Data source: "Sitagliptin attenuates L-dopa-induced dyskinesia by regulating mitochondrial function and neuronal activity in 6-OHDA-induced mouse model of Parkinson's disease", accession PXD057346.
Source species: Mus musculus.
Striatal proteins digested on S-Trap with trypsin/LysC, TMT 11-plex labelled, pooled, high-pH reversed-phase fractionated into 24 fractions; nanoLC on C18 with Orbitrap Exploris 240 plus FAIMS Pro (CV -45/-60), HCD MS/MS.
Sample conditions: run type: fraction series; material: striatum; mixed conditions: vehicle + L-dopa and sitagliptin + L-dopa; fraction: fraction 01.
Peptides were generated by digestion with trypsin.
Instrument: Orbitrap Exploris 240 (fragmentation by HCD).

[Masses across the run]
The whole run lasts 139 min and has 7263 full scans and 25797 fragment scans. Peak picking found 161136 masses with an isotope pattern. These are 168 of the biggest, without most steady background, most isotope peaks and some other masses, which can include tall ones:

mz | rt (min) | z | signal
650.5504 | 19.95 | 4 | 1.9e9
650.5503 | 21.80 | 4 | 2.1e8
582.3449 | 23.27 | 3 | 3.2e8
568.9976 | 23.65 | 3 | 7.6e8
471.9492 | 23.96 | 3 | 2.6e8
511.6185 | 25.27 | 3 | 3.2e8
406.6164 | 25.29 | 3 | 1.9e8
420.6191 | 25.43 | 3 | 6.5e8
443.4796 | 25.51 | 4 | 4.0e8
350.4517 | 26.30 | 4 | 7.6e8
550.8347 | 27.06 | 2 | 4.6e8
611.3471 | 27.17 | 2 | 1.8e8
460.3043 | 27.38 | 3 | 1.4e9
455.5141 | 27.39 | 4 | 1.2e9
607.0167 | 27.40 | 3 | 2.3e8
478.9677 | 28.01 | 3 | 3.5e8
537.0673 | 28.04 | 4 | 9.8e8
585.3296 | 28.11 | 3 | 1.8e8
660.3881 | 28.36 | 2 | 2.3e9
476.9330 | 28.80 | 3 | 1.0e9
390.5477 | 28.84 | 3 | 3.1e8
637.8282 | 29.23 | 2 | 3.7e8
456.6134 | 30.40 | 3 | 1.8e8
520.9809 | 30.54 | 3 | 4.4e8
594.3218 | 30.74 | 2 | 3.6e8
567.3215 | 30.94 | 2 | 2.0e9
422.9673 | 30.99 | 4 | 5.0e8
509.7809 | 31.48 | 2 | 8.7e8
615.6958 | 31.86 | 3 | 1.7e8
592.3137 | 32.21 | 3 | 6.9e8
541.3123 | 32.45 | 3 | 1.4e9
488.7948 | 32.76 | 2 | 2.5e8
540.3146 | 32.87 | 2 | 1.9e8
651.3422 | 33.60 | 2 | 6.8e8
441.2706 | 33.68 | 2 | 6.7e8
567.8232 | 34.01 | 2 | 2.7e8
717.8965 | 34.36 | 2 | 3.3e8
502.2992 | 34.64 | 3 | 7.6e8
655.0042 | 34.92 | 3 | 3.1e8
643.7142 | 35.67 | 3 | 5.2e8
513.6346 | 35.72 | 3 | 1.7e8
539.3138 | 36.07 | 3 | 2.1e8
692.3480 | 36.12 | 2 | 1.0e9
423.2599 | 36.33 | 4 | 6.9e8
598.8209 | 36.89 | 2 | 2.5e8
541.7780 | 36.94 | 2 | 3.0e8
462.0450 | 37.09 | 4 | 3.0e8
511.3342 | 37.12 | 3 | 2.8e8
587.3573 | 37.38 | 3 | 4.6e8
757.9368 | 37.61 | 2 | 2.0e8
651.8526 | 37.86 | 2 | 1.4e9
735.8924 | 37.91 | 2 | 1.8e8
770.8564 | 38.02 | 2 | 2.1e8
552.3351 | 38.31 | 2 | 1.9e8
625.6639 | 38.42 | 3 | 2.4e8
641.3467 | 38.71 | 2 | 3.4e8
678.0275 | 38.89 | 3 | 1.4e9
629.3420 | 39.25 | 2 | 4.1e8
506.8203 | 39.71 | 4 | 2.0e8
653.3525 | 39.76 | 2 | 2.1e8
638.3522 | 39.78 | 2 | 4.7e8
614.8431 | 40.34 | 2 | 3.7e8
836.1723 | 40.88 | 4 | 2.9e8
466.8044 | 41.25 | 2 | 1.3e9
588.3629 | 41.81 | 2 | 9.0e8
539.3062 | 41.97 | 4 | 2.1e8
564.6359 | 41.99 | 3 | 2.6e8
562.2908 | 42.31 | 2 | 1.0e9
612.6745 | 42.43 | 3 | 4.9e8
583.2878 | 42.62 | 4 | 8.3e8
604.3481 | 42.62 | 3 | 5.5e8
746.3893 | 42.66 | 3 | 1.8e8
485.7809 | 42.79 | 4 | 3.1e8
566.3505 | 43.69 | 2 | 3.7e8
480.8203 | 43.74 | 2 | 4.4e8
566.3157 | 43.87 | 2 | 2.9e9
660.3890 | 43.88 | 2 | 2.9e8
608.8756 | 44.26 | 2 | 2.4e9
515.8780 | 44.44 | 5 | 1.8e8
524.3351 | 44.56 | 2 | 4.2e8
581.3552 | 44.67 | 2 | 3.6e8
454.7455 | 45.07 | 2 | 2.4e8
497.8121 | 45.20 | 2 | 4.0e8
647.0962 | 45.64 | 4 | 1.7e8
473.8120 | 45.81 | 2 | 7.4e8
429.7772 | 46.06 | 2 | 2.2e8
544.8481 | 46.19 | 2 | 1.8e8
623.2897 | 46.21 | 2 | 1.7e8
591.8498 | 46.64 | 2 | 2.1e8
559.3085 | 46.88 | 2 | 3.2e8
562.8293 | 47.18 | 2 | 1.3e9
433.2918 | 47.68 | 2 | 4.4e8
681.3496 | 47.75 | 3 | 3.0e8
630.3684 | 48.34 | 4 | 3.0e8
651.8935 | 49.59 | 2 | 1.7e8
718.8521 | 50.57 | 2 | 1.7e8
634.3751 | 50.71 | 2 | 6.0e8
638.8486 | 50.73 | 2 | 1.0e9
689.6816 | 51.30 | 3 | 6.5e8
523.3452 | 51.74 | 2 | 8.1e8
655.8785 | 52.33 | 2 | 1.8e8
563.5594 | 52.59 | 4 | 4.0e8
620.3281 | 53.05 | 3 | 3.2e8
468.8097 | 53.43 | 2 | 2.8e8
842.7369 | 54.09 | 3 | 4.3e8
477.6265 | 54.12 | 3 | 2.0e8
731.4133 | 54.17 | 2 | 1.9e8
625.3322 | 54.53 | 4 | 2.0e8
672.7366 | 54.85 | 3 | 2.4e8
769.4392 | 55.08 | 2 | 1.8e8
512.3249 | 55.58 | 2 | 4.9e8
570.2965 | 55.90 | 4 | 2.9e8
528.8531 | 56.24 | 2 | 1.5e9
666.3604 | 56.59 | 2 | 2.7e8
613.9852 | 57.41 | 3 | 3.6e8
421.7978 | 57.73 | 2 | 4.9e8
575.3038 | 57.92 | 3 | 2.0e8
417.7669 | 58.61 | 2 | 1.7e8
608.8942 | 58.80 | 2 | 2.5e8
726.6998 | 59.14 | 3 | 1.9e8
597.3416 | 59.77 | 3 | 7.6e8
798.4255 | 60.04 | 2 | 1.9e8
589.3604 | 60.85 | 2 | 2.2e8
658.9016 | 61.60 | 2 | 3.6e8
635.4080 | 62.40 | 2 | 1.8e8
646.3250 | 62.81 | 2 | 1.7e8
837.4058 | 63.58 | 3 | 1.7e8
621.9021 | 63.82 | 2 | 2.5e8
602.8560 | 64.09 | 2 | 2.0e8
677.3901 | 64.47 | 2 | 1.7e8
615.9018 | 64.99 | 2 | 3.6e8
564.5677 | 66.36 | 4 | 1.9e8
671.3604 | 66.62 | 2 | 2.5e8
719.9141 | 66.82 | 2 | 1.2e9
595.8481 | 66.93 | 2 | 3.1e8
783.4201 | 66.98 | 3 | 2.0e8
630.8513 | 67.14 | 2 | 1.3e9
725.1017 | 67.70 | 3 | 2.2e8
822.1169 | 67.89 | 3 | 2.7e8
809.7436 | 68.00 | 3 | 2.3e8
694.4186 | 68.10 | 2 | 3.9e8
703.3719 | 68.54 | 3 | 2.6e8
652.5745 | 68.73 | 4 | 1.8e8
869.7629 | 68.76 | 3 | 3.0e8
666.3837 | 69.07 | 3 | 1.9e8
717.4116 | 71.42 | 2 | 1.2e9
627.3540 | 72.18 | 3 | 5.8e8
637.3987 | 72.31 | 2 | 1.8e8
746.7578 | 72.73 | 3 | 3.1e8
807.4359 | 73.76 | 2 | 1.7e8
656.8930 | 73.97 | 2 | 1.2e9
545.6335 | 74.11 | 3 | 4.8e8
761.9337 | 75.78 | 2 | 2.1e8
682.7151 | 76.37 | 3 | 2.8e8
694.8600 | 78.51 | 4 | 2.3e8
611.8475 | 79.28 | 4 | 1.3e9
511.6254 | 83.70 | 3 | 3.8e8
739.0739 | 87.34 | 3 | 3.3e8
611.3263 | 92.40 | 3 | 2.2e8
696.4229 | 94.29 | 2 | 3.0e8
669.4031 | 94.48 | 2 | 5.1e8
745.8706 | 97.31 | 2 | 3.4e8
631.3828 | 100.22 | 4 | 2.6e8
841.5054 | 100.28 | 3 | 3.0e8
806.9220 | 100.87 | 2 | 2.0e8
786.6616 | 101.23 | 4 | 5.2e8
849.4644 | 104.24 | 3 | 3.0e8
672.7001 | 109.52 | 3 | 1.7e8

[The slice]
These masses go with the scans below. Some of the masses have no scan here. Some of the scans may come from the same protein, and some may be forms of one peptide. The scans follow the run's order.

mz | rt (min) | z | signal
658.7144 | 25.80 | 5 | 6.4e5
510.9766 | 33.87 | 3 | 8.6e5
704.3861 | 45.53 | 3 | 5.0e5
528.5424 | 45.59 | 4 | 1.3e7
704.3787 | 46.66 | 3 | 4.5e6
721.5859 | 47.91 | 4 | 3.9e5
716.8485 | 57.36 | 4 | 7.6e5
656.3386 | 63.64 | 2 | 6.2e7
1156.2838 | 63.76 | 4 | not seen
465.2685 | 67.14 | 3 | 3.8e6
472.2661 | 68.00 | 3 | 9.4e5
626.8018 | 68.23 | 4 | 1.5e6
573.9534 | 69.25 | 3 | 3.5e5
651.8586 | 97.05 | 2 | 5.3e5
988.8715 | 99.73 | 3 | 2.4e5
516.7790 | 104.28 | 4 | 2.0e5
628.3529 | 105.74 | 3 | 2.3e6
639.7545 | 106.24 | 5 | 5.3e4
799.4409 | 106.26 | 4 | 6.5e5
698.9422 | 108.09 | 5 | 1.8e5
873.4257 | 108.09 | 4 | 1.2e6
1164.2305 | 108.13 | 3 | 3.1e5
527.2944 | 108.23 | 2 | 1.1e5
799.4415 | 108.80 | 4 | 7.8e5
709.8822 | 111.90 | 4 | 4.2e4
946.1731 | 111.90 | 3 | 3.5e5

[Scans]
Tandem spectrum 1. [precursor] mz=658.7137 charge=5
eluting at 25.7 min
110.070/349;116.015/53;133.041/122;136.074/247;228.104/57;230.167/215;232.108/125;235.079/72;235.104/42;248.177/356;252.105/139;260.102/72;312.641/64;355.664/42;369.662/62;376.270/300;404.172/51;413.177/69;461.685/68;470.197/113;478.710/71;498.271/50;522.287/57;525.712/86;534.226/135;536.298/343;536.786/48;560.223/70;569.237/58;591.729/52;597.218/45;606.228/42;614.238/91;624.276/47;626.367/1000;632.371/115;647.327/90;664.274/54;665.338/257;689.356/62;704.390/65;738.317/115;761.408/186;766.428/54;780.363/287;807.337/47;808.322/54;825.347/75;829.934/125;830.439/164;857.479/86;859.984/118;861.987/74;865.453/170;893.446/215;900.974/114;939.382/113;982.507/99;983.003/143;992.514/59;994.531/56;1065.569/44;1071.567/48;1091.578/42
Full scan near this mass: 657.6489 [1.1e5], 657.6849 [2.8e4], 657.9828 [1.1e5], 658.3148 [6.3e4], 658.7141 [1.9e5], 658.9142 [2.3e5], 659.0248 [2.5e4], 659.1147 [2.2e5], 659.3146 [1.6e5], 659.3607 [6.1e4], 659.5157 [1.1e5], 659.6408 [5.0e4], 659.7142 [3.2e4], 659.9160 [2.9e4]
Labelled peaks:
m/z 110.07: imm(H)
m/z 133.04: imm(C(cam))
m/z 136.07: imm(Y)
m/z 230.17: tag ion
m/z 376.27: y1
m/z 536.30: y2
m/z 647.33: y3-H2O
m/z 665.34: y3
m/z 780.36: y4
m/z 893.45: y5
m/z 992.51: y6
m/z 1091.58: y7
Interpretation: [+229.1629]-NHRESNSNQC[+57.0215]VYAAHNSVVIDEC[+57.0215]K[+229.1629]
Estimated confidence: probable, 90%
Protein: Excitatory amino acid transporter 2 (Slc1a2, P43006)

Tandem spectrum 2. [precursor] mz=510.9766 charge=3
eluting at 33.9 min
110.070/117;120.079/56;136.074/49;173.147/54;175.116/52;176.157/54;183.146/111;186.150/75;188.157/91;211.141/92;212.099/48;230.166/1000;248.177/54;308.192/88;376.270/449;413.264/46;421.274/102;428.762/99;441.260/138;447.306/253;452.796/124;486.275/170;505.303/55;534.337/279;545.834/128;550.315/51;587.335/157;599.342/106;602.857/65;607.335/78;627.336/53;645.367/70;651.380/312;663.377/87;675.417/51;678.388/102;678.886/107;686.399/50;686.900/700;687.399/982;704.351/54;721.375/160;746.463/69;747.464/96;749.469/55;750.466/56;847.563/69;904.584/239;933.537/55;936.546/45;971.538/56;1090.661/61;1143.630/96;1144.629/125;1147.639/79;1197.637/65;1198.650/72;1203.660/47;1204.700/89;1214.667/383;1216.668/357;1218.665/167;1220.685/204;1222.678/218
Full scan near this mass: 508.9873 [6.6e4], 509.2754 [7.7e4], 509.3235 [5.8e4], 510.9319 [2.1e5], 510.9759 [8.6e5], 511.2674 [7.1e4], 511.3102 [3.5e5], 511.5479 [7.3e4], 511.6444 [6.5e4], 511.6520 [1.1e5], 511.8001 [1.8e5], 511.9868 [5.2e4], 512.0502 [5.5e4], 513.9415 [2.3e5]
Labelled peaks:
m/z 230.17: tag ion
m/z 376.27: y1
m/z 413.26: a2
m/z 441.26: b2
m/z 452.80: y5^2
m/z 505.30: precursor-NH3^3
m/z 545.83: y6^2
m/z 599.34: a3
m/z 602.86: y7^2
m/z 627.34: b3
m/z 847.56: y4
m/z 904.58: y5
m/z 1090.66: y6
m/z 1204.70: y7
Interpretation: [+229.1629]-PNWGGGK[+229.1629]K[+229.1629]
Estimated confidence: secure, 99%
Protein: Cysteine and glycine-rich protein 1 (Csrp1, P97315)

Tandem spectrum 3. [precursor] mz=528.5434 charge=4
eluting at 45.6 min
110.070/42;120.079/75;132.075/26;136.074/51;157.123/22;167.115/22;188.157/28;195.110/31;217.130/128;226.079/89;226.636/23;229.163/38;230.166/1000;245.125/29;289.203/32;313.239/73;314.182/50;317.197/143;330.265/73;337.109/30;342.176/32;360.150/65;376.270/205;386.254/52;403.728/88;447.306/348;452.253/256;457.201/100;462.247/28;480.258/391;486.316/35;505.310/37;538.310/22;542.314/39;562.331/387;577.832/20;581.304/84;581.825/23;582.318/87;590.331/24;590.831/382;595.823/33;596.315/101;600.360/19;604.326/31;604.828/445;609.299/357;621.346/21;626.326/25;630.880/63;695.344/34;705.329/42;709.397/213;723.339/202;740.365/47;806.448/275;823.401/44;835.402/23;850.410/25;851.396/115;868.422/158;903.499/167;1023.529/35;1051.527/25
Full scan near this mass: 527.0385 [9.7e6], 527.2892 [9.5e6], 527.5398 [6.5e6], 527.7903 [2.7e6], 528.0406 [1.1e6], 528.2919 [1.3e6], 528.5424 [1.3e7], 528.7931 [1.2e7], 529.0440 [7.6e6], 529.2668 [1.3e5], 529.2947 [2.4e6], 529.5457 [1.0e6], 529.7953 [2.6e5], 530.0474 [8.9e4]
Labelled peaks:
m/z 120.08: imm(F)
m/z 136.07: imm(Y)
m/z 167.12: int(PP-CO)
m/z 195.11: int(PP)
m/z 217.13: int(PF-CO)
m/z 230.17: tag ion
m/z 245.13: int(PF)
m/z 289.20: a1
m/z 317.20: b1
m/z 342.18: int(PPF)
m/z 360.15: int(PFD)
m/z 376.27: y1
m/z 403.73: y5^2
m/z 447.31: y2
m/z 452.25: y6^2
m/z 457.20: int(PPFD)
m/z 462.25: b2-H2O
m/z 480.26: b2
m/z 486.32: int(QK[+229.1629])
m/z 562.33: y3
m/z 581.30: a3
m/z 595.82: b6-H2O^2
m/z 596.32: b6-NH3^2
m/z 600.36: int(NQK[+229.1629])
m/z 604.83: b6^2
m/z 609.30: b3
m/z 630.88: y7^2
m/z 695.34: a4
m/z 705.33: b4-H2O
m/z 709.40: y4
m/z 723.34: b4
m/z 806.45: y5
m/z 823.40: a5
m/z 851.40: b5
m/z 903.50: y6
Interpretation: [+229.1629]-SYENQK[+229.1629]PPFDAK[+229.1629]
Estimated confidence: secure, 99%
Protein: NADPH--cytochrome P450 reductase (Por, P37040)

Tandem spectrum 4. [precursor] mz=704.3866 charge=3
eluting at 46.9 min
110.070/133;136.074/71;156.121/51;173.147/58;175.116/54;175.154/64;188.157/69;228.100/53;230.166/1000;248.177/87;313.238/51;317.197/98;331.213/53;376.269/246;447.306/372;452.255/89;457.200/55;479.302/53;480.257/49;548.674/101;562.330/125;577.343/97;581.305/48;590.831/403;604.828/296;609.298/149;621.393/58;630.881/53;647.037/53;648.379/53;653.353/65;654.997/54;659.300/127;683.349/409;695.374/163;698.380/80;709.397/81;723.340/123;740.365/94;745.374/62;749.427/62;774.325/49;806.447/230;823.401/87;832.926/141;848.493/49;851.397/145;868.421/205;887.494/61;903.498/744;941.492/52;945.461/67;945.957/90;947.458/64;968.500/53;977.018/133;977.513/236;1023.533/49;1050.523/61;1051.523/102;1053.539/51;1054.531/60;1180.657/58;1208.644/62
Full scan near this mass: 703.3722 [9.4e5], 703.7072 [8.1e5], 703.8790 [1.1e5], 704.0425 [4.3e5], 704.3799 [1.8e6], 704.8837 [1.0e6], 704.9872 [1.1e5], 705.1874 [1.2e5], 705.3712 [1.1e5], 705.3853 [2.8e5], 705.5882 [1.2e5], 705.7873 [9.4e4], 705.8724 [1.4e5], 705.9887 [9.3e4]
Same neutral mass as scan 3, at another charge. The peaks in common include that scan's y1, y2, y3, y4, y5, y6, y6^2 and y7^2.
Labelled peaks:
m/z 136.07: imm(Y)
m/z 230.17: tag ion
m/z 317.20: b1
m/z 376.27: y1
m/z 447.31: y2
m/z 452.26: y6^2
m/z 457.20: int(PPFD)
m/z 480.26: b2
m/z 562.33: y3
m/z 581.31: a3
m/z 604.83: b6^2
m/z 609.30: b3
m/z 630.88: y7^2
m/z 653.35: b7^2
m/z 698.38: precursor-H2O^3
m/z 709.40: y4
m/z 723.34: b4
m/z 806.45: y5
m/z 823.40: a5
m/z 832.93: b10^2
m/z 851.40: b5
m/z 903.50: y6
m/z 1180.66: a6
m/z 1208.64: b6
Interpretation: [+229.1629]-SYENQK[+229.1629]PPFDAK[+229.1629]
Estimated confidence: secure, 99%
Protein: NADPH--cytochrome P450 reductase (Por, P37040)
Another precursor seems to contribute: [+229.1629]-TPK[+229.1629]IVSSK[+229.1629]DYC[+57.0215]VTANSK[+229.1629], charge 4, m/z 704.40; its peaks: y3 577.34, y4 648.38, y5 749.43, y6 848.49

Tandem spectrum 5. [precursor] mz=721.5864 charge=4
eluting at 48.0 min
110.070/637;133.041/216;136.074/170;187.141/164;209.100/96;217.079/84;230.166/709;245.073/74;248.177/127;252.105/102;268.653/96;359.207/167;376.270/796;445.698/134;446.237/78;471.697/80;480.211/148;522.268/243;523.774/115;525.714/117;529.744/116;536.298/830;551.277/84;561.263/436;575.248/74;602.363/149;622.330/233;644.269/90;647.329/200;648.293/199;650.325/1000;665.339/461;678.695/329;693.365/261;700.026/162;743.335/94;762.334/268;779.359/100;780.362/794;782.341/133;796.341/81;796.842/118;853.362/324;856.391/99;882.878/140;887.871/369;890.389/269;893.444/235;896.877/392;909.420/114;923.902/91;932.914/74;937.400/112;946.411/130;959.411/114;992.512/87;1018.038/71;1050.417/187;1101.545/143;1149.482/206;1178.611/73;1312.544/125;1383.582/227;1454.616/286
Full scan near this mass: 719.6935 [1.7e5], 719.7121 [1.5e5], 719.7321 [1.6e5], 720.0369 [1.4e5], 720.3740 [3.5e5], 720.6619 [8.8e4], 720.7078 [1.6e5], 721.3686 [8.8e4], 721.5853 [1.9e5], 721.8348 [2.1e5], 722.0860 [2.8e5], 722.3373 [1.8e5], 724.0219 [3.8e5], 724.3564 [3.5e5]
Compared with scan 1, this peptide measures about 406.22 Da lighter. The peaks in common include scan 1's y1, y2, y3, y4, y5 and y6.
Labelled peaks:
m/z 110.07: imm(H)
m/z 133.04: imm(C(cam))
m/z 136.07: imm(Y)
m/z 209.10: int(AH)
m/z 217.08: int(DE-CO)
m/z 230.17: tag ion
m/z 245.07: int(DE)
m/z 252.11: int(HN)
m/z 268.65: y2^2
m/z 359.21: b1
m/z 376.27: y1
m/z 446.24: b2
m/z 536.30: y2
m/z 561.26: b3
m/z 647.33: y3-H2O
m/z 648.29: b4
m/z 665.34: y3
m/z 762.33: b5
m/z 780.36: y4
m/z 796.34: b12^2
m/z 796.84: b12^2+i
m/z 853.36: b13^2
m/z 887.87: b14-H2O^2
m/z 890.39: b6
m/z 893.44: y5
m/z 896.88: b14^2
m/z 937.40: b15-H2O^2
m/z 946.41: b15^2
m/z 992.51: y6
m/z 1050.42: b7
m/z 1149.48: b8
m/z 1178.61: y8
m/z 1312.54: b9
m/z 1383.58: b10
m/z 1454.62: b11
Interpretation: [+229.1629]-ESN[+0.9840]SNQC[+57.0215]VYAAHNSVVIDEC[+57.0215]K[+229.1629]
Estimated confidence: secure, 99%
Protein: Excitatory amino acid transporter 2 (Slc1a2, P43006)

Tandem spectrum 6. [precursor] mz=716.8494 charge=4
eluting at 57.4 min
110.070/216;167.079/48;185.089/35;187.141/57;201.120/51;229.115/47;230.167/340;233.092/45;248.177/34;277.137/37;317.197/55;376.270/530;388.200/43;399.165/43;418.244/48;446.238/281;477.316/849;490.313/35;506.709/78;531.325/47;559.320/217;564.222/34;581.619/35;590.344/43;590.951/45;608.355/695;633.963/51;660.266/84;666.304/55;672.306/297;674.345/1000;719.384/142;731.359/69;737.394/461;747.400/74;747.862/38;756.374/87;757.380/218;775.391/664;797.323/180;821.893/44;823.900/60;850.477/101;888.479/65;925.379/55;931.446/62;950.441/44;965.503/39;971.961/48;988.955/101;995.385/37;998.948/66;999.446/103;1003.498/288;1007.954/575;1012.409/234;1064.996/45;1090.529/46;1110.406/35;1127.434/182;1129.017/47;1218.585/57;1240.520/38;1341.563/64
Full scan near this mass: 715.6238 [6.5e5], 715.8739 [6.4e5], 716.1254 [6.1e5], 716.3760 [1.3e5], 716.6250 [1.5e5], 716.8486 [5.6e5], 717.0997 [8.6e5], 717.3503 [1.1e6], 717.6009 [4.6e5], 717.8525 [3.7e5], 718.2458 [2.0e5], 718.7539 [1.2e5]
Labelled peaks:
m/z 110.07: imm(H)
m/z 201.12: int(LD-CO)
m/z 229.12: int(LD)
m/z 230.17: tag ion
m/z 233.09: int(MT)
m/z 317.20: b1
m/z 376.27: y1
m/z 418.24: a2
m/z 446.24: b2
m/z 477.32: y2
m/z 531.33: a3
m/z 559.32: b3
m/z 590.34: y3-H2O
m/z 590.95: b13^3
m/z 608.36: y3
m/z 633.96: b14^3
m/z 672.31: b15^3
m/z 674.35: b4
m/z 719.38: y4-H2O
m/z 737.39: y4
m/z 747.40: a5
m/z 747.86: b11-NH3^2
m/z 756.37: b11^2
m/z 757.38: b5-H2O
m/z 775.39: b5
m/z 821.89: b12^2
m/z 823.90: y11^2
m/z 850.48: y5
m/z 888.48: b6
m/z 931.45: y13^2
m/z 950.44: b14^2
m/z 965.50: y6
m/z 988.96: y14^2
m/z 998.95: b15-H2O^2
m/z 999.45: b15-NH3^2
m/z 1003.50: b7
m/z 1007.95: b15^2
m/z 1090.53: b8
m/z 1129.02: b17^2
m/z 1218.59: b9
Interpretation: [+229.1629]-SELDTIDSQHRMQEDIEMTK[+229.1629]
Estimated confidence: secure, 99%
Protein: Excitatory amino acid transporter 2 (Slc1a2, P43006)

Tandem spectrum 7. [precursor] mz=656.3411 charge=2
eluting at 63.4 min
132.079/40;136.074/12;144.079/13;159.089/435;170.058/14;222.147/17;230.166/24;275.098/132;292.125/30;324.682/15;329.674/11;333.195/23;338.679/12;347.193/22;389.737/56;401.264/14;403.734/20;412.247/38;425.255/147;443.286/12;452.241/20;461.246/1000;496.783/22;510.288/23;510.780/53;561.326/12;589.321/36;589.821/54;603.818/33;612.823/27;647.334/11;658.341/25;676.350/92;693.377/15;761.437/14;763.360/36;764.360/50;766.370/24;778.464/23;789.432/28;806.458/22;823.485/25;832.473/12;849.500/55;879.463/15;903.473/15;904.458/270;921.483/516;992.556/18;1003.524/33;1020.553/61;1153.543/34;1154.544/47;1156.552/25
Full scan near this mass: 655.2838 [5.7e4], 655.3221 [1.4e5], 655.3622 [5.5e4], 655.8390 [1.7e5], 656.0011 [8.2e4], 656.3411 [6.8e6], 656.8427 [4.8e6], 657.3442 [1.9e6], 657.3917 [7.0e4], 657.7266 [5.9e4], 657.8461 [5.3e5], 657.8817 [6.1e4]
Labelled peaks:
m/z 136.07: imm(Y)
m/z 159.09: imm(W)
m/z 230.17: tag ion
m/z 292.13: y2
m/z 338.68: b4-NH3^2
m/z 347.19: b4^2
m/z 403.73: b5^2
m/z 443.29: b2
m/z 452.24: b6-H2O^2
m/z 461.25: b6^2
m/z 510.78: b7^2
m/z 589.32: b3-NH3
m/z 603.82: b8^2
m/z 647.33: precursor-H2O^2
m/z 676.35: b4-NH3
m/z 693.38: b4
m/z 778.46: a5
m/z 789.43: b5-NH3
m/z 806.46: b5
m/z 903.47: b6-H2O
m/z 904.46: b6-NH3
m/z 921.48: b6
m/z 992.56: a7
m/z 1003.52: b7-NH3
m/z 1020.55: b7
Interpretation: [+229.1629]-GRYSLDVWS
Estimated confidence: favoured, 80%
Alternatives: something else (outside chance, 20%)
Protein: NADPH--cytochrome P450 reductase (Por, P37040), if the peptide is right

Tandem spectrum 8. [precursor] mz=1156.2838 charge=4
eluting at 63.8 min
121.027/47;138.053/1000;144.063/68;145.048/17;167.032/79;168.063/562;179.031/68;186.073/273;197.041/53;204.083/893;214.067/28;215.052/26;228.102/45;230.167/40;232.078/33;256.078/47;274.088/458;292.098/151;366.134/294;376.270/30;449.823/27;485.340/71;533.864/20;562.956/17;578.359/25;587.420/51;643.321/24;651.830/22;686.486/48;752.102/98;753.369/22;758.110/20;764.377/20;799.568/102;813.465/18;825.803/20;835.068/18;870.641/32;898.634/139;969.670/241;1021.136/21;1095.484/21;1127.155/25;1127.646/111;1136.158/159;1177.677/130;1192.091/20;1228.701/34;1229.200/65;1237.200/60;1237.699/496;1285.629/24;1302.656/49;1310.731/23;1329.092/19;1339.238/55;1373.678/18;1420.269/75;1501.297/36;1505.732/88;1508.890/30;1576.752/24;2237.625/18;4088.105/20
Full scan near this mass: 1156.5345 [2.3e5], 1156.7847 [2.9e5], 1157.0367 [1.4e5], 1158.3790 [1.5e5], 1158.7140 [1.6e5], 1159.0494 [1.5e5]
Labelled peaks:
m/z 138.05: HexNAc fragment oxonium
m/z 144.06: HexNAc fragment oxonium
m/z 168.06: HexNAc-2H2O oxonium
m/z 186.07: HexNAc-H2O oxonium
m/z 204.08: HexNAc oxonium
m/z 230.17: tag ion
m/z 366.13: HexHexNAc oxonium
m/z 376.27: y1
m/z 449.82: b4^2
m/z 485.34: b5^2
m/z 533.86: b6^2
m/z 587.42: b1
m/z 643.32: y10-NH3^2
m/z 651.83: y10^2
m/z 686.49: b2
m/z 799.57: b3
m/z 870.64: a4
m/z 898.63: b4
m/z 969.67: b5
m/z 1136.16: Y0^2
m/z 1237.70: Y1^2
m/z 1285.63: y10-NH3
m/z 1302.66: y10
m/z 1339.24: Y2^2
m/z 1420.27: Y3^2
m/z 1501.30: Y4^2
m/z 1508.89: b10
Interpretation: [+229.1629]-K[+229.1629]VLVAPPSEEANTTK[+229.1629] carrying about 2351 Da of N-glycan of unsettled composition
Estimated confidence: probable, 90%
Protein: Excitatory amino acid transporter 2 (Slc1a2, P43006)

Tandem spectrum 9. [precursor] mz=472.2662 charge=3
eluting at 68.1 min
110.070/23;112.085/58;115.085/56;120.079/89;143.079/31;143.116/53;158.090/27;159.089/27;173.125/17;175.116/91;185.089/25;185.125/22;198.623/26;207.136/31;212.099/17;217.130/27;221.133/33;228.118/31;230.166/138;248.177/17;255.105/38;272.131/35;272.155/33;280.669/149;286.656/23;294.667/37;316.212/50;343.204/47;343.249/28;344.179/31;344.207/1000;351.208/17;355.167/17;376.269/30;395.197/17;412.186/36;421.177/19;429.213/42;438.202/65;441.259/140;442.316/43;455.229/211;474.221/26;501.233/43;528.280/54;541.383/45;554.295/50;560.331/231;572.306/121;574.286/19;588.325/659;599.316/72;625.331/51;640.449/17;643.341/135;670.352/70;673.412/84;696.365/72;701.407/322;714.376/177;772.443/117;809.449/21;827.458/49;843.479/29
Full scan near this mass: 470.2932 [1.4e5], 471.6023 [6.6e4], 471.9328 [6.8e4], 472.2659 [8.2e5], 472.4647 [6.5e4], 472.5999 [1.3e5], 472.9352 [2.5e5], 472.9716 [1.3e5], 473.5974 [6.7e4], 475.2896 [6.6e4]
Labelled peaks:
m/z 112.09: imm(R-NH3)
m/z 115.09: int(AA-CO)
m/z 120.08: imm(F)
m/z 143.08: int(AA)
m/z 158.09: y1-NH3
m/z 175.12: y1
m/z 185.09: int(TT[-18.0106])
m/z 185.13: int(LA)
m/z 228.12: y4-H2O^2
m/z 230.17: tag ion
m/z 272.13: y2-NH3
m/z 272.16: int(AVT)
m/z 286.66: y5^2
m/z 316.21: a1
m/z 344.21: b1
m/z 355.17: y3-NH3
m/z 441.26: b2
m/z 455.23: y4-H2O
m/z 554.30: y5-H2O
m/z 560.33: a3
m/z 572.31: y5
m/z 588.33: b3
m/z 625.33: y6-H2O
m/z 643.34: y6
m/z 673.41: a4
m/z 696.37: y7-H2O
m/z 701.41: b4
m/z 714.38: y7
m/z 772.44: b5
m/z 809.45: y8-H2O
m/z 827.46: y8
m/z 843.48: b6
Interpretation: [+229.1629]-NPFLAAVTT[-18.0106]NR
Estimated confidence: probable, 85%
Alternatives: [+229.1629]-NPFLAAVT[-18.0106]TNR (outside chance, 5%)
Positional isomers that this scan does not fully resolve.
Protein: NADPH--cytochrome P450 reductase (Por, P37040)

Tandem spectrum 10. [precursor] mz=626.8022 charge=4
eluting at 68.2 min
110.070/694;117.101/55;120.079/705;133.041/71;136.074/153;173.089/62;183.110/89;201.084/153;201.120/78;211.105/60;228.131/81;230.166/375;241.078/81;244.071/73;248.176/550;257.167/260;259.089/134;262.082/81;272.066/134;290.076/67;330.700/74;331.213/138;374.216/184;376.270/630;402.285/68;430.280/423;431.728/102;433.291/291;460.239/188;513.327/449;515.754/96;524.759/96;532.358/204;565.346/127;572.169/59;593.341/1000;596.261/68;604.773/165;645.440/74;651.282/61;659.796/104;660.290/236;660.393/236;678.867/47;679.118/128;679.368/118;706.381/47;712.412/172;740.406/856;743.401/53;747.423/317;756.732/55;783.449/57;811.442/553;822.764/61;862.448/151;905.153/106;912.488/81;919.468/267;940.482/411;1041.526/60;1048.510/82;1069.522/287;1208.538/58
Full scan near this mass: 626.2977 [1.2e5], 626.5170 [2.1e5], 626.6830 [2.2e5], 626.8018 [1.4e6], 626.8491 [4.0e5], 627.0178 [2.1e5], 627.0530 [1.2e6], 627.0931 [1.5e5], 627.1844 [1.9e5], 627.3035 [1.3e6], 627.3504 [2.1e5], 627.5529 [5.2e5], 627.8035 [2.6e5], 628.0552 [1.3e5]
Labelled peaks:
m/z 110.07: imm(H)
m/z 120.08: imm(F)
m/z 133.04: imm(C(cam))
m/z 136.07: imm(Y)
m/z 173.09: int(AE-CO)
m/z 201.08: int(AE)
m/z 228.13: int(VQ)
m/z 230.17: tag ion
m/z 241.08: int(EE-H2O)
m/z 257.17: y2^2
m/z 259.09: int(EE)
m/z 262.08: int(C[+57.0215]E-CO)
m/z 272.07: int(C[+57.0215]E-H2O)
m/z 290.08: int(C[+57.0215]E)
m/z 330.70: y3^2
m/z 331.21: b1
m/z 374.22: y4^2
m/z 376.27: y1
m/z 402.29: a2
m/z 430.28: b2
m/z 431.73: y5^2
m/z 460.24: y6^2
m/z 513.33: y2
m/z 515.75: y7-H2O^2
m/z 524.76: y7^2
m/z 565.35: a3
m/z 593.34: b3
m/z 596.26: y8-NH3^2
m/z 604.77: y8^2
m/z 659.80: y9-H2O^2
m/z 660.29: y9-NH3^2
m/z 660.39: y3
m/z 712.41: a4
m/z 740.41: b4
m/z 747.42: y4
m/z 783.45: a5
m/z 811.44: b5
m/z 862.45: y5
m/z 912.49: a6
m/z 919.47: y6
m/z 940.48: b6
m/z 1041.53: a7
m/z 1048.51: y7
m/z 1069.52: b7
m/z 1208.54: y8
Interpretation: [+229.1629]-TVYFAEEVQC[+57.0215]EGN[+0.9840]SFHK[+229.1629]
Estimated confidence: secure, 99%
Protein: Cysteine and glycine-rich protein 1 (Csrp1, P97315)

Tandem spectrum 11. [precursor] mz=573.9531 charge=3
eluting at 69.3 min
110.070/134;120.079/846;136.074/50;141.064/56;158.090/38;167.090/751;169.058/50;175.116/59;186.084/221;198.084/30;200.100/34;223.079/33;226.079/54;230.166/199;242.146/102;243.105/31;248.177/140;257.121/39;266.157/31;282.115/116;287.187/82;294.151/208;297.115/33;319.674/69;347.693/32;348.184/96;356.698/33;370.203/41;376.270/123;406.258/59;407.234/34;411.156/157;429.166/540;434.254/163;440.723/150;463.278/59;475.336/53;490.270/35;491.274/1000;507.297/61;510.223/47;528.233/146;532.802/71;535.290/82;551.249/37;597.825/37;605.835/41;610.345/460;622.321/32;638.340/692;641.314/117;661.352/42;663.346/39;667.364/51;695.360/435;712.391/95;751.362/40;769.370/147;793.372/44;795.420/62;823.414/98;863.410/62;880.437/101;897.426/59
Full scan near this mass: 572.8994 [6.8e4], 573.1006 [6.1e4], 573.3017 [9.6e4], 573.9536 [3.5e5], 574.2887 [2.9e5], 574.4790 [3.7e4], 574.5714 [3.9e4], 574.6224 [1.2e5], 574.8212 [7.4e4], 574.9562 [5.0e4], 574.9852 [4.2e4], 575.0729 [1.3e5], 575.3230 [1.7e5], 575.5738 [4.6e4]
Labelled peaks:
m/z 110.07: imm(H)
m/z 120.08: imm(F)
m/z 158.09: int(GQ-CO)
m/z 186.08: int(GQ)
m/z 200.10: int(AGA)
m/z 230.17: tag ion
m/z 242.15: int(GAL)
m/z 243.11: int(GQG)
m/z 257.12: int(QGA)
m/z 266.16: int(VH[+57.0215]-CO)
m/z 282.12: int(H[+57.0215]S)
m/z 287.19: b1
m/z 294.15: int(VH[+57.0215])
m/z 406.26: a2
m/z 407.23: int(LVH[+57.0215])
m/z 411.16: y3-H2O
m/z 429.17: y3
m/z 434.25: b2
m/z 463.28: a3
m/z 491.27: b3
m/z 510.22: y4-H2O
m/z 528.23: y4
m/z 610.35: a4
m/z 638.34: b4
m/z 641.31: y5
m/z 667.36: a5
m/z 695.36: b5
m/z 751.36: y7-H2O
m/z 769.37: y7
m/z 795.42: a6
m/z 823.41: b6
m/z 863.41: b7-NH3
m/z 880.44: b7
m/z 897.43: y9
Interpretation: [+229.1629]-GFGFGQGAGALVH[+57.0215]SE
Estimated confidence: favoured, 75%
Alternatives: something else (outside chance, 25%)
Protein: Cysteine and glycine-rich protein 1 (Csrp1, P97315), if the peptide is right

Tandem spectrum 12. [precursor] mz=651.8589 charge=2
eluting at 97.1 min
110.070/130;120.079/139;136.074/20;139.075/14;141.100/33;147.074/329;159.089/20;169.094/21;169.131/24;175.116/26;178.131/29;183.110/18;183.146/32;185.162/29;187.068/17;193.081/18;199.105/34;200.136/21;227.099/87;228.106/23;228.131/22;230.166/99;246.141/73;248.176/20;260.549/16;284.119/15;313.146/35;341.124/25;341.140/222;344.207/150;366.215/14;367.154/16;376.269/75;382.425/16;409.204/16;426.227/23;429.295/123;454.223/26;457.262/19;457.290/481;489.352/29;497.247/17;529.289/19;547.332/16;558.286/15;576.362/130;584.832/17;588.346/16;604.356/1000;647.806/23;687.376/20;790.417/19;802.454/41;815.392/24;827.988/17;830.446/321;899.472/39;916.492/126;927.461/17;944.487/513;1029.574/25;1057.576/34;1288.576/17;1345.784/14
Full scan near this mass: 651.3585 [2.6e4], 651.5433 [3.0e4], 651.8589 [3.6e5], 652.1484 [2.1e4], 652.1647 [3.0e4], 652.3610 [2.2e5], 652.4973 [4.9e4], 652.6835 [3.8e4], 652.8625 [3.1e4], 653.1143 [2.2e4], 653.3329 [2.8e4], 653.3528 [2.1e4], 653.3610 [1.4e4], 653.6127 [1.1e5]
Labelled peaks:
m/z 120.08: imm(F)
m/z 147.07: y1
m/z 199.11: int(PE-CO)
m/z 227.10: int(PE)
m/z 228.13: y2-H2O
m/z 230.17: tag ion
m/z 246.14: y2
m/z 341.14: int(PEN)
m/z 344.21: b1
m/z 429.30: a2
m/z 454.22: int(PENL)
m/z 457.29: b2
m/z 576.36: a3
m/z 604.36: b3
m/z 802.45: a5
m/z 830.45: b5
m/z 916.49: a6
m/z 927.46: b6-NH3
m/z 944.49: b6
m/z 1029.57: a7
m/z 1057.58: b7
Interpretation: [+229.1629]-NLFPENLVQ
Estimated confidence: secure, 99%
Protein: Excitatory amino acid transporter 2 (Slc1a2, P43006)

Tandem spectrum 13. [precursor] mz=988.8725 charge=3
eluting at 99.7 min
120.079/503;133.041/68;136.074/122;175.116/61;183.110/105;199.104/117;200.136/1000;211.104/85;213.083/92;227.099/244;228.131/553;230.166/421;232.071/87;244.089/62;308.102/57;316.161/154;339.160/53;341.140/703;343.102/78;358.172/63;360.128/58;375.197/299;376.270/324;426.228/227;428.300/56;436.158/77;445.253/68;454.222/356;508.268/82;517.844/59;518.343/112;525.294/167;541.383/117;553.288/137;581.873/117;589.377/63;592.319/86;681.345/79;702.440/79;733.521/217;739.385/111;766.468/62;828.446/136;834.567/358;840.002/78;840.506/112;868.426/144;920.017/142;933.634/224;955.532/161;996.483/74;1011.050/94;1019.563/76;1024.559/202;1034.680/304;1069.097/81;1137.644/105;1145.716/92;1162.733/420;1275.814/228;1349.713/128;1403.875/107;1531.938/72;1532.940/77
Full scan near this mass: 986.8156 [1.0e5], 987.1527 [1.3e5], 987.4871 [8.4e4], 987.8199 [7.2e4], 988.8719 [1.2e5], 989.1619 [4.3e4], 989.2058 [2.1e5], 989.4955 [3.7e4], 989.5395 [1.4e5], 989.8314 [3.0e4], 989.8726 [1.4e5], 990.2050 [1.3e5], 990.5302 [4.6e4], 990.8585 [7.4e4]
Labelled peaks:
m/z 120.08: imm(F)
m/z 133.04: imm(C(cam))
m/z 199.10: int(PE-CO)
m/z 200.14: a2
m/z 211.10: b2-NH3
m/z 227.10: int(PE)
m/z 228.13: b2
m/z 230.17: tag ion
m/z 232.07: int(AC[+57.0215])
m/z 244.09: int(EN)
m/z 308.10: int(C[+57.0215]F)
m/z 341.14: int(PEN)
m/z 358.17: b3-NH3
m/z 360.13: int(QAC[+57.0215])
m/z 375.20: b3
m/z 376.27: y1
m/z 436.16: int(C[+57.0215]FQ)
m/z 454.22: int(PENL)
m/z 517.84: y5^2
m/z 553.29: int(PENLV)
m/z 581.87: y6^2
m/z 681.35: int(PENLVQ)
m/z 702.44: y8^2
m/z 733.52: y2
m/z 766.47: y9^2
m/z 834.57: y3
m/z 840.00: y10^2
m/z 840.51: y10^2+i
m/z 920.02: y11^2
m/z 933.63: y4
m/z 955.53: y12^2
m/z 1011.05: y13-NH3^2
m/z 1019.56: y13^2
m/z 1034.68: y5
m/z 1069.10: y14^2
m/z 1145.72: y6-NH3
m/z 1162.73: y6
m/z 1275.81: y7
m/z 1403.88: y8
m/z 1531.94: y9
m/z 1532.94: y9+i
Interpretation: NLFPENLVQAC[+57.0215]FQQIQTVTK[+229.1629]K[+229.1629]
Estimated confidence: secure, 99%
Protein: Excitatory amino acid transporter 2 (Slc1a2, P43006)

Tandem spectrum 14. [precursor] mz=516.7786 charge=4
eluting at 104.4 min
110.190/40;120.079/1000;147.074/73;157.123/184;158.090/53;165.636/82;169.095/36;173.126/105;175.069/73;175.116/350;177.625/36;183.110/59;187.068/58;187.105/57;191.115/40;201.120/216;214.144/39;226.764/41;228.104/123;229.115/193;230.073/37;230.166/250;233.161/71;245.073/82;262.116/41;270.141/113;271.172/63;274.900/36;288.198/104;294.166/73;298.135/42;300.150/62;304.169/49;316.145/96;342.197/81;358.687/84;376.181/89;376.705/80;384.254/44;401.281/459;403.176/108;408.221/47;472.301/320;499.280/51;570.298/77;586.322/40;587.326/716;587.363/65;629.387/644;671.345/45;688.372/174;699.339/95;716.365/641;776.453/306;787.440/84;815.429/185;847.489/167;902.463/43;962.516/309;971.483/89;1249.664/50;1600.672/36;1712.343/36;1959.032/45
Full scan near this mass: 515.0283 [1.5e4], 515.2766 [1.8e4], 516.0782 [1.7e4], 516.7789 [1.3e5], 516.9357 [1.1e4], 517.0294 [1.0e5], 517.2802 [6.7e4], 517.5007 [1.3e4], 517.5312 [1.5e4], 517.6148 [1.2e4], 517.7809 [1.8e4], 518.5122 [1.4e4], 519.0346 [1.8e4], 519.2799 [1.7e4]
Labelled peaks:
m/z 120.08: imm(F)
m/z 147.07: int(SS-CO)
m/z 158.09: y1-NH3
m/z 169.10: int(VS-H2O)
m/z 173.13: int(SL-CO)
m/z 175.07: int(SS)
m/z 175.12: y1
m/z 183.11: int(SL-H2O)
m/z 187.07: int(DA)
m/z 187.11: int(VS)
m/z 201.12: int(SL)
m/z 229.12: int(EV)
m/z 230.07: int(ND)
m/z 230.17: tag ion
m/z 245.07: int(DE)
m/z 271.17: y2-NH3
m/z 288.20: y2
m/z 294.17: b3^2
m/z 298.14: int(EVS-H2O)
m/z 300.15: int(LDA)
m/z 316.15: int(EVS)
m/z 342.20: int(LDL)
m/z 358.69: b4^2
m/z 376.18: int(FLD)
m/z 384.25: y3-NH3
m/z 401.28: y3
m/z 403.18: int(EVSS)
m/z 408.22: b5^2
m/z 472.30: b2
m/z 499.28: y4-NH3
m/z 570.30: b3-NH3
m/z 587.33: b3
m/z 629.39: y5
m/z 688.37: a4
m/z 699.34: b4-NH3
m/z 716.37: b4
m/z 776.45: y6
m/z 787.44: a5
m/z 815.43: b5
m/z 847.49: y7
m/z 902.46: b6
m/z 962.52: y8
m/z 971.48: b7-H2O
m/z 1249.66: y11
Interpretation: K[+229.1629]NDEVSSLDAFLDLIR
Estimated confidence: uncertain, 55%
Alternatives: [+229.1629]-KNDEVSSLDAFLDLIR (uncertain, 40%)
Positional isomers that this scan does not fully resolve.
Protein: Excitatory amino acid transporter 2 (Slc1a2, P43006)

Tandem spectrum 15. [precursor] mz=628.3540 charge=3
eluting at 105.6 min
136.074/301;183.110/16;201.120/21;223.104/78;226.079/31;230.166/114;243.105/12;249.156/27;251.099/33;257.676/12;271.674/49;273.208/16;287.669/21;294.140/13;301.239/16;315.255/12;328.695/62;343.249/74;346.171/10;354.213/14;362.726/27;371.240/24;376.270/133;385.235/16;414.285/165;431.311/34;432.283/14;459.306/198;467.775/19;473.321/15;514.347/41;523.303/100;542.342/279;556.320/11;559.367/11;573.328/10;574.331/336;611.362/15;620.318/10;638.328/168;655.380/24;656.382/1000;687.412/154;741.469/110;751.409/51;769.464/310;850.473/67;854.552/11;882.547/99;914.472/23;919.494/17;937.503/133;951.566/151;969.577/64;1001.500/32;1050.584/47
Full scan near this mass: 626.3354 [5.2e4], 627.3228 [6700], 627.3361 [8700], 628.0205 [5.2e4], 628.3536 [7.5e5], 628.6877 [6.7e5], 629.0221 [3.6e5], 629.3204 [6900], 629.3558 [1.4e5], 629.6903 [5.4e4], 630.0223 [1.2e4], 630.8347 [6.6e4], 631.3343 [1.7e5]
Labelled peaks:
m/z 136.07: imm(Y)
m/z 183.11: int(LS-H2O)
m/z 201.12: int(LS)
m/z 223.10: int(SY-CO)
m/z 230.17: tag ion
m/z 243.11: int(QN)
m/z 251.10: int(SY)
m/z 315.26: a1
m/z 343.25: b1
m/z 376.27: y1
m/z 414.29: b2
m/z 459.31: y2-CH4SO
m/z 514.35: a3
m/z 523.30: y2
m/z 542.34: b3
m/z 574.33: y3-CH4SO
m/z 620.32: y3-H2O
m/z 638.33: y3
m/z 656.38: b4
m/z 687.41: y4-CH4SO
m/z 741.47: a5
m/z 751.41: y4
m/z 769.46: b5
m/z 850.47: y5-CH4SO
m/z 854.55: a6
m/z 882.55: b6
m/z 914.47: y5
m/z 937.50: y6-CH4SO
m/z 951.57: b7-H2O
m/z 969.58: b7
m/z 1001.50: y6
m/z 1050.58: y7-CH4SO
Interpretation: [+229.1629]-LAQNILSYLDM[+15.9949]K[+229.1629]
Estimated confidence: secure, 99%
Protein: BAG family molecular chaperone regulator 5 (Bag5, Q8CI32)

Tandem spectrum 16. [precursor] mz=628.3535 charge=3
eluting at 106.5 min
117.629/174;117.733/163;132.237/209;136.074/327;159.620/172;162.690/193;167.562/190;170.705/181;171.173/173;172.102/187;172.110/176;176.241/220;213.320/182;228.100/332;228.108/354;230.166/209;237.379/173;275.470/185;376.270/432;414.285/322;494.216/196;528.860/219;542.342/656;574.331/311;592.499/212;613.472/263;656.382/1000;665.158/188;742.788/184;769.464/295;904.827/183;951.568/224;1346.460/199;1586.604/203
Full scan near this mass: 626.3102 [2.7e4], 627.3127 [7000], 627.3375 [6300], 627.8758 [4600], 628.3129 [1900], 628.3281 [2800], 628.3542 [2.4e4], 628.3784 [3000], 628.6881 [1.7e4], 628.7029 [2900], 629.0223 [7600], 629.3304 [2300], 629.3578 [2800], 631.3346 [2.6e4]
Same precursor as scan 15. Recurring here: that scan's b2, b3, b4, b5 and y1.
Labelled peaks:
m/z 136.07: imm(Y)
m/z 230.17: tag ion
m/z 376.27: y1
m/z 414.29: b2
m/z 542.34: b3
m/z 574.33: y3-CH4SO
m/z 656.38: b4
m/z 769.46: b5
m/z 951.57: b7-H2O
Interpretation: [+229.1629]-LAQNILSYLDM[+15.9949]K[+229.1629]
Estimated confidence: probable, 90%
Protein: BAG family molecular chaperone regulator 5 (Bag5, Q8CI32)

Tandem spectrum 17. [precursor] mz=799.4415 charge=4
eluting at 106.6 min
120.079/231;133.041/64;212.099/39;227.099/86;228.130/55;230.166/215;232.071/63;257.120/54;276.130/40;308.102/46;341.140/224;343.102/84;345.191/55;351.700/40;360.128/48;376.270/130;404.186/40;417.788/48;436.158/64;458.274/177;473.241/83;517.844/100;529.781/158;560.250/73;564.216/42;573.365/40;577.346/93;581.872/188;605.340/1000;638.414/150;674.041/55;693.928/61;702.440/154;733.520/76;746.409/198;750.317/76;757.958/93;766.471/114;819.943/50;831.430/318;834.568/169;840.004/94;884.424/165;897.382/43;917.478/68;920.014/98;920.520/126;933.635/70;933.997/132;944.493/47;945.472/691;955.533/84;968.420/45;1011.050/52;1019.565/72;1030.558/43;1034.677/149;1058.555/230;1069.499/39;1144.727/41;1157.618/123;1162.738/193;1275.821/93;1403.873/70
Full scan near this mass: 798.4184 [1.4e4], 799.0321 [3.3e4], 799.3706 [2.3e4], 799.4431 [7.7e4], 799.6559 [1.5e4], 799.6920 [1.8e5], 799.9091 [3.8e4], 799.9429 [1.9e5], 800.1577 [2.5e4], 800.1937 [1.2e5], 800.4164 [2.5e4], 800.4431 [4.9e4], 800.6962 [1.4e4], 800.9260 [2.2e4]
Compared with scan 13, this peptide measures about 230.14 Da heavier. Shared peaks include that scan's y7, y8, y8^2, y9^2, y10^2, y11^2, y12^2 and y13^2. Shifted by that mass: that scan's b2 to 458.27, b3 to 605.34.
Labelled peaks:
m/z 120.08: imm(F)
m/z 133.04: imm(C(cam))
m/z 227.10: int(PE)
m/z 228.13: int(NL)
m/z 230.17: tag ion
m/z 232.07: int(AC[+57.0215])
m/z 257.12: int(QQ)
m/z 276.13: int(FQ)
m/z 308.10: int(C[+57.0215]F)
m/z 341.14: int(PEN)
m/z 345.19: b1
m/z 360.13: int(QAC[+57.0215])
m/z 376.27: y1
m/z 404.19: int(FQQ)
m/z 417.79: y3^2
m/z 436.16: int(C[+57.0215]FQ)
m/z 458.27: b2
m/z 517.84: y5^2
m/z 564.22: int(C[+57.0215]FQQ)
m/z 577.35: a3
m/z 581.87: y6^2
m/z 605.34: b3
m/z 638.41: y7^2
m/z 693.93: y8-NH3^2
m/z 702.44: y8^2
m/z 733.52: y2
m/z 757.96: y9-NH3^2
m/z 766.47: y9^2
m/z 831.43: b5
m/z 834.57: y3
m/z 840.00: y10^2
m/z 917.48: a6
m/z 920.01: y11^2
m/z 920.52: y11^2+i
m/z 933.64: y4
m/z 945.47: b6
m/z 955.53: y12^2
m/z 1011.05: y13-NH3^2
m/z 1019.57: y13^2
m/z 1030.56: a7
m/z 1034.68: y5
m/z 1058.56: b7
m/z 1144.73: y6-H2O
m/z 1157.62: b8
m/z 1162.74: y6
m/z 1275.82: y7
m/z 1403.87: y8
Interpretation: [+229.1629]-N[+0.9840]LFPENLVQAC[+57.0215]FQQIQTVTK[+229.1629]K[+229.1629]
Estimated confidence: secure, 99%
Protein: Excitatory amino acid transporter 2 (Slc1a2, P43006)

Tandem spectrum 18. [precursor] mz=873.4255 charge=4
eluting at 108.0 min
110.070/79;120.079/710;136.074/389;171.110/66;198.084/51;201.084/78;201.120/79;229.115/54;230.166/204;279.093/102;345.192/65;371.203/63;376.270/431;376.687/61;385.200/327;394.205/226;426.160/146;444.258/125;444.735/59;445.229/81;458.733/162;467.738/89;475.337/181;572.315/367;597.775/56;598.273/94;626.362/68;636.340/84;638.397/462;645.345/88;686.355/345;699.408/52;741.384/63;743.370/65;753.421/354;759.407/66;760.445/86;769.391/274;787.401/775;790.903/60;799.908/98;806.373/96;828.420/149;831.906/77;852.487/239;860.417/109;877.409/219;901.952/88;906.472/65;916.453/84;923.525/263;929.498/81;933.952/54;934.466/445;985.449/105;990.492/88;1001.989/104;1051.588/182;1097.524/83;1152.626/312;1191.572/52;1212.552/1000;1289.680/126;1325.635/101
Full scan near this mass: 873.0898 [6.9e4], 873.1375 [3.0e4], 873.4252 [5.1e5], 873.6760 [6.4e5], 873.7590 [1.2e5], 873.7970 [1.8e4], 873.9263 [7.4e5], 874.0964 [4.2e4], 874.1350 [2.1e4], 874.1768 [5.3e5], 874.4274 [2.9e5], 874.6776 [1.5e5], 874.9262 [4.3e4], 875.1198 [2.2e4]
Labelled peaks:
m/z 110.07: imm(H)
m/z 120.08: imm(F)
m/z 136.07: imm(Y)
m/z 171.11: int(VA)
m/z 201.08: int(AE)
m/z 201.12: int(DI-CO)
m/z 229.12: int(DI)
m/z 230.17: tag ion
m/z 279.09: int(YD)
m/z 345.19: b1
m/z 376.27: y1
m/z 426.16: int(FYD)
m/z 444.26: b2
m/z 475.34: y2
m/z 572.32: b3
m/z 636.34: y9-H2O^2
m/z 638.40: y3
m/z 645.35: y9^2
m/z 686.36: b4
m/z 753.42: y4
m/z 759.41: a5
m/z 769.39: b5-H2O
m/z 787.40: b5
m/z 799.91: y12-CH4SO^2
m/z 828.42: y13-CH4SO^2
m/z 831.91: y12^2
m/z 852.49: y5
m/z 860.42: y13^2
m/z 901.95: y14-CH4SO^2
m/z 906.47: a6
m/z 916.45: b6-H2O
m/z 923.53: y6
m/z 933.95: y14^2
m/z 934.47: b6
m/z 1051.59: y7
m/z 1097.52: b7
m/z 1152.63: y8
m/z 1212.55: b8
m/z 1289.68: y9
m/z 1325.64: b9
Interpretation: [+229.1629]-DVQNTFYDIVAEFGPM[+15.9949]EHTQAVDYVK[+229.1629]
Estimated confidence: secure, 99%
Protein: NADPH--cytochrome P450 reductase (Por, P37040)

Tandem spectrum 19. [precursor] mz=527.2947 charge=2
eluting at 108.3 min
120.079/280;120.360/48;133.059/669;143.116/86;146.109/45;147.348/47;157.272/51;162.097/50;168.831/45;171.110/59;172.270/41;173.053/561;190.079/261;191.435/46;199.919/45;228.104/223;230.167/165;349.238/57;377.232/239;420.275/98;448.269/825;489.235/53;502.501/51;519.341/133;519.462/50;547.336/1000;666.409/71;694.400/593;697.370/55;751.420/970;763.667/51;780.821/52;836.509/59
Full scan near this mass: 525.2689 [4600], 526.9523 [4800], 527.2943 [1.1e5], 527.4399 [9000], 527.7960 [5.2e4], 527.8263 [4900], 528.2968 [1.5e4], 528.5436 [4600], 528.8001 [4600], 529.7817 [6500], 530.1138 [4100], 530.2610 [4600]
Labelled peaks:
m/z 120.08: imm(F)
m/z 133.06: y1
m/z 143.12: int(AV-CO)
m/z 171.11: int(AV)
m/z 173.05: y2-NH3
m/z 190.08: y2
m/z 230.17: tag ion
m/z 349.24: a1
m/z 377.23: b1
m/z 420.28: a2
m/z 448.27: b2
m/z 519.34: a3
m/z 547.34: b3
m/z 666.41: a4
m/z 694.40: b4
m/z 751.42: b5
Interpretation: [+229.1629]-FAVFGLGN
Estimated confidence: secure, 99%
Protein: NADPH--cytochrome P450 reductase (Por, P37040)

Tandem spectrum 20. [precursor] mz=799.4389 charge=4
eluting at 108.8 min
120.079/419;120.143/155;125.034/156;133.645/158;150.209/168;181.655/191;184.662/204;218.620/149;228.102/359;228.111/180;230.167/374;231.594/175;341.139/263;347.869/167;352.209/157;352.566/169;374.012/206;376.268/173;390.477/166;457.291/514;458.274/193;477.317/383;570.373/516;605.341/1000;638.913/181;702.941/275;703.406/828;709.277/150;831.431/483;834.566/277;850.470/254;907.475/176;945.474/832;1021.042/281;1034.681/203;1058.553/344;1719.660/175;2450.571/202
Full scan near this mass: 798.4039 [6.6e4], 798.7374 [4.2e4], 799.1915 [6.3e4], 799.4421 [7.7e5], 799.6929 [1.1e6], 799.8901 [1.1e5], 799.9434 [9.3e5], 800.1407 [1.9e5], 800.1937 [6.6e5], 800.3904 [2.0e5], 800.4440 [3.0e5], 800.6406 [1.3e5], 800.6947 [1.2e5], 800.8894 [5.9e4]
Same precursor as scan 17, but 2 min later. Recurring here: that scan's b2, b3, b5, b6, b7, y1, y3 and y5.
Labelled peaks:
m/z 120.08: imm(F)
m/z 230.17: tag ion
m/z 341.14: int(PEN)
m/z 376.27: y1
m/z 458.27: b2
m/z 605.34: b3
m/z 831.43: b5
m/z 834.57: y3
m/z 945.47: b6
m/z 1034.68: y5
m/z 1058.55: b7
Interpretation: [+229.1629]-N[+0.9840]LFPENLVQAC[+57.0215]FQQIQTVTK[+229.1629]K[+229.1629]
Estimated confidence: favoured, 80%
Alternatives: something else (outside chance, 20%)
Protein: Excitatory amino acid transporter 2 (Slc1a2, P43006), if the peptide is right

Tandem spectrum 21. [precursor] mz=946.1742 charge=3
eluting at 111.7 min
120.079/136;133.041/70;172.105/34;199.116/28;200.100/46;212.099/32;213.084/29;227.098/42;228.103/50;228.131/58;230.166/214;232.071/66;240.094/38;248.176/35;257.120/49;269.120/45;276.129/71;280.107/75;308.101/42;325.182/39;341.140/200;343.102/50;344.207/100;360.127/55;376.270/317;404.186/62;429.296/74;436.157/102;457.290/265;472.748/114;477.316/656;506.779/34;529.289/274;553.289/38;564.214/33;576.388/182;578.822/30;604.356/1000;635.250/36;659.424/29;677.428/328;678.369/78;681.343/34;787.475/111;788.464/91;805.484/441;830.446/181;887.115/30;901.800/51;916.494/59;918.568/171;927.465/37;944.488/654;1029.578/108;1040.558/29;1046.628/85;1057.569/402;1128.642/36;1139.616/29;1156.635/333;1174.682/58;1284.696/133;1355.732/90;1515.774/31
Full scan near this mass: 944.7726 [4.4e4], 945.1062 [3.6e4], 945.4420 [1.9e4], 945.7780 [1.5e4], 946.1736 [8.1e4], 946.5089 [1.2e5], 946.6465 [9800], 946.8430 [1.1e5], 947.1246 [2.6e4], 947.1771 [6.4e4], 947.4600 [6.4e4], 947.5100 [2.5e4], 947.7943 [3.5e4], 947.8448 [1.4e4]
Against scan 12, the neutral mass is about 1533.80 Da heavier. The peaks in common include scan 12's b1, b2, b3, b5, b6 and b7.
Labelled peaks:
m/z 120.08: imm(F)
m/z 133.04: imm(C(cam))
m/z 172.11: int(QA-CO)
m/z 200.10: int(QA)
m/z 227.10: int(PE)
m/z 228.13: int(NL)
m/z 230.17: tag ion
m/z 232.07: int(AC[+57.0215])
m/z 257.12: int(QQ)
m/z 276.13: int(FQ)
m/z 280.11: int(C[+57.0215]F-CO)
m/z 308.10: int(C[+57.0215]F)
m/z 341.14: int(PEN)
m/z 344.21: b1
m/z 360.13: int(QAC[+57.0215])
m/z 376.27: y1
m/z 404.19: int(FQQ)
m/z 429.30: a2
m/z 436.16: int(C[+57.0215]FQ)
m/z 457.29: b2
m/z 477.32: y2
m/z 553.29: int(PENLV)
m/z 564.21: int(C[+57.0215]FQQ)
m/z 576.39: y3
m/z 604.36: b3
m/z 659.42: y4-H2O
m/z 677.43: y4
m/z 681.34: int(PENLVQ)
m/z 787.48: y5-H2O
m/z 788.46: y5-NH3
m/z 805.48: y5
m/z 830.45: b5
m/z 916.49: a6
m/z 918.57: y6
m/z 927.47: b6-NH3
m/z 944.49: b6
m/z 1029.58: a7
m/z 1046.63: y7
m/z 1057.57: b7
m/z 1128.64: a8
m/z 1139.62: b8-NH3
m/z 1156.64: b8
m/z 1174.68: y8
m/z 1284.70: b9
m/z 1355.73: b10
Interpretation: [+229.1629]-NLFPENLVQAC[+57.0215]FQQIQTVTK[+229.1629]
Estimated confidence: secure, 99%
Protein: Excitatory amino acid transporter 2 (Slc1a2, P43006)

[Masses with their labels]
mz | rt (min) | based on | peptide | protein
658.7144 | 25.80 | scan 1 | [+229.1629]-NHRESNSNQC[+57.0215]VYAAHNSVVIDEC[+57.0215]K[+229.1629] | Slc1a2
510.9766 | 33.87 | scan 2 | [+229.1629]-PNWGGGK[+229.1629]K[+229.1629] | Csrp1
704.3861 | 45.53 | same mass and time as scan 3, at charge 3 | [+229.1629]-SYENQK[+229.1629]PPFDAK[+229.1629] | Por
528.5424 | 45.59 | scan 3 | [+229.1629]-SYENQK[+229.1629]PPFDAK[+229.1629] | Por
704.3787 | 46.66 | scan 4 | [+229.1629]-SYENQK[+229.1629]PPFDAK[+229.1629] | Por
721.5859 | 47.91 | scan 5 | [+229.1629]-ESN[+0.9840]SNQC[+57.0215]VYAAHNSVVIDEC[+57.0215]K[+229.1629] | Slc1a2
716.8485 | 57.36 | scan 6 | [+229.1629]-SELDTIDSQHRMQEDIEMTK[+229.1629] | Slc1a2
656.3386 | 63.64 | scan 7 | [+229.1629]-GRYSLDVWS (uncertain) | Por, if the peptide is right
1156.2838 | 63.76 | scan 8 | [+229.1629]-K[+229.1629]VLVAPPSEEANTTK[+229.1629], glycosylated (about 2351 Da of glycan, composition uncertain) | Slc1a2
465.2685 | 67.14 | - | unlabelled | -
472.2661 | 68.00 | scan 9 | [+229.1629]-NPFLAAVTT[-18.0106]NR (site uncertain) | Por
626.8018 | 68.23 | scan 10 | [+229.1629]-TVYFAEEVQC[+57.0215]EGN[+0.9840]SFHK[+229.1629] | Csrp1
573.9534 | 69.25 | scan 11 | [+229.1629]-GFGFGQGAGALVH[+57.0215]SE (uncertain) | Csrp1, if the peptide is right
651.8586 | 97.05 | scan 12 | [+229.1629]-NLFPENLVQ | Slc1a2
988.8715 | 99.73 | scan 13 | NLFPENLVQAC[+57.0215]FQQIQTVTK[+229.1629]K[+229.1629] | Slc1a2
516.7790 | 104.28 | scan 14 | K[+229.1629]NDEVSSLDAFLDLIR (site uncertain) | Slc1a2
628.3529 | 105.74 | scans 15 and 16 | [+229.1629]-LAQNILSYLDM[+15.9949]K[+229.1629] | Bag5
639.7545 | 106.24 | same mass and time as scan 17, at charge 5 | [+229.1629]-N[+0.9840]LFPENLVQAC[+57.0215]FQQIQTVTK[+229.1629]K[+229.1629] | Slc1a2
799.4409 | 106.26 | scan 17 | [+229.1629]-N[+0.9840]LFPENLVQAC[+57.0215]FQQIQTVTK[+229.1629]K[+229.1629] | Slc1a2
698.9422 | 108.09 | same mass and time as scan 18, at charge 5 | [+229.1629]-DVQNTFYDIVAEFGPM[+15.9949]EHTQAVDYVK[+229.1629] | Por
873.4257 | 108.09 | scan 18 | [+229.1629]-DVQNTFYDIVAEFGPM[+15.9949]EHTQAVDYVK[+229.1629] | Por
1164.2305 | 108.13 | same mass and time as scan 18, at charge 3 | [+229.1629]-DVQNTFYDIVAEFGPM[+15.9949]EHTQAVDYVK[+229.1629] | Por
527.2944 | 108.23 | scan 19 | [+229.1629]-FAVFGLGN | Por
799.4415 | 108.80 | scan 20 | [+229.1629]-N[+0.9840]LFPENLVQAC[+57.0215]FQQIQTVTK[+229.1629]K[+229.1629] (uncertain) | Slc1a2, if the peptide is right
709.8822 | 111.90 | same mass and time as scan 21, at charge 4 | [+229.1629]-NLFPENLVQAC[+57.0215]FQQIQTVTK[+229.1629] | Slc1a2
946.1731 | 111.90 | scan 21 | [+229.1629]-NLFPENLVQAC[+57.0215]FQQIQTVTK[+229.1629] | Slc1a2

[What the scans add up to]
- Scans 1, 5, 6, 8, 12, 13, 14, 17 and 21: 8 peptides of Excitatory amino acid transporter 2 (Slc1a2, P43006). These scans cover residues 158-208, 498-517 and 526-549 of its 572 residues. Scan 20 may belong here too.
- Scans 2 and 10: 2 peptides of Cysteine and glycine-rich protein 1 (Csrp1, P97315). These scans cover residues 2-9 and 16-32 of its 193 residues. Scan 11 may belong here too.
- Scans 3, 4, 9, 18 and 19: 4 peptides of NADPH--cytochrome P450 reductase (Por, P37040). These scans cover residues 168-175, 268-290 and 639-664 of its 678 residues. Scan 7 may belong here too.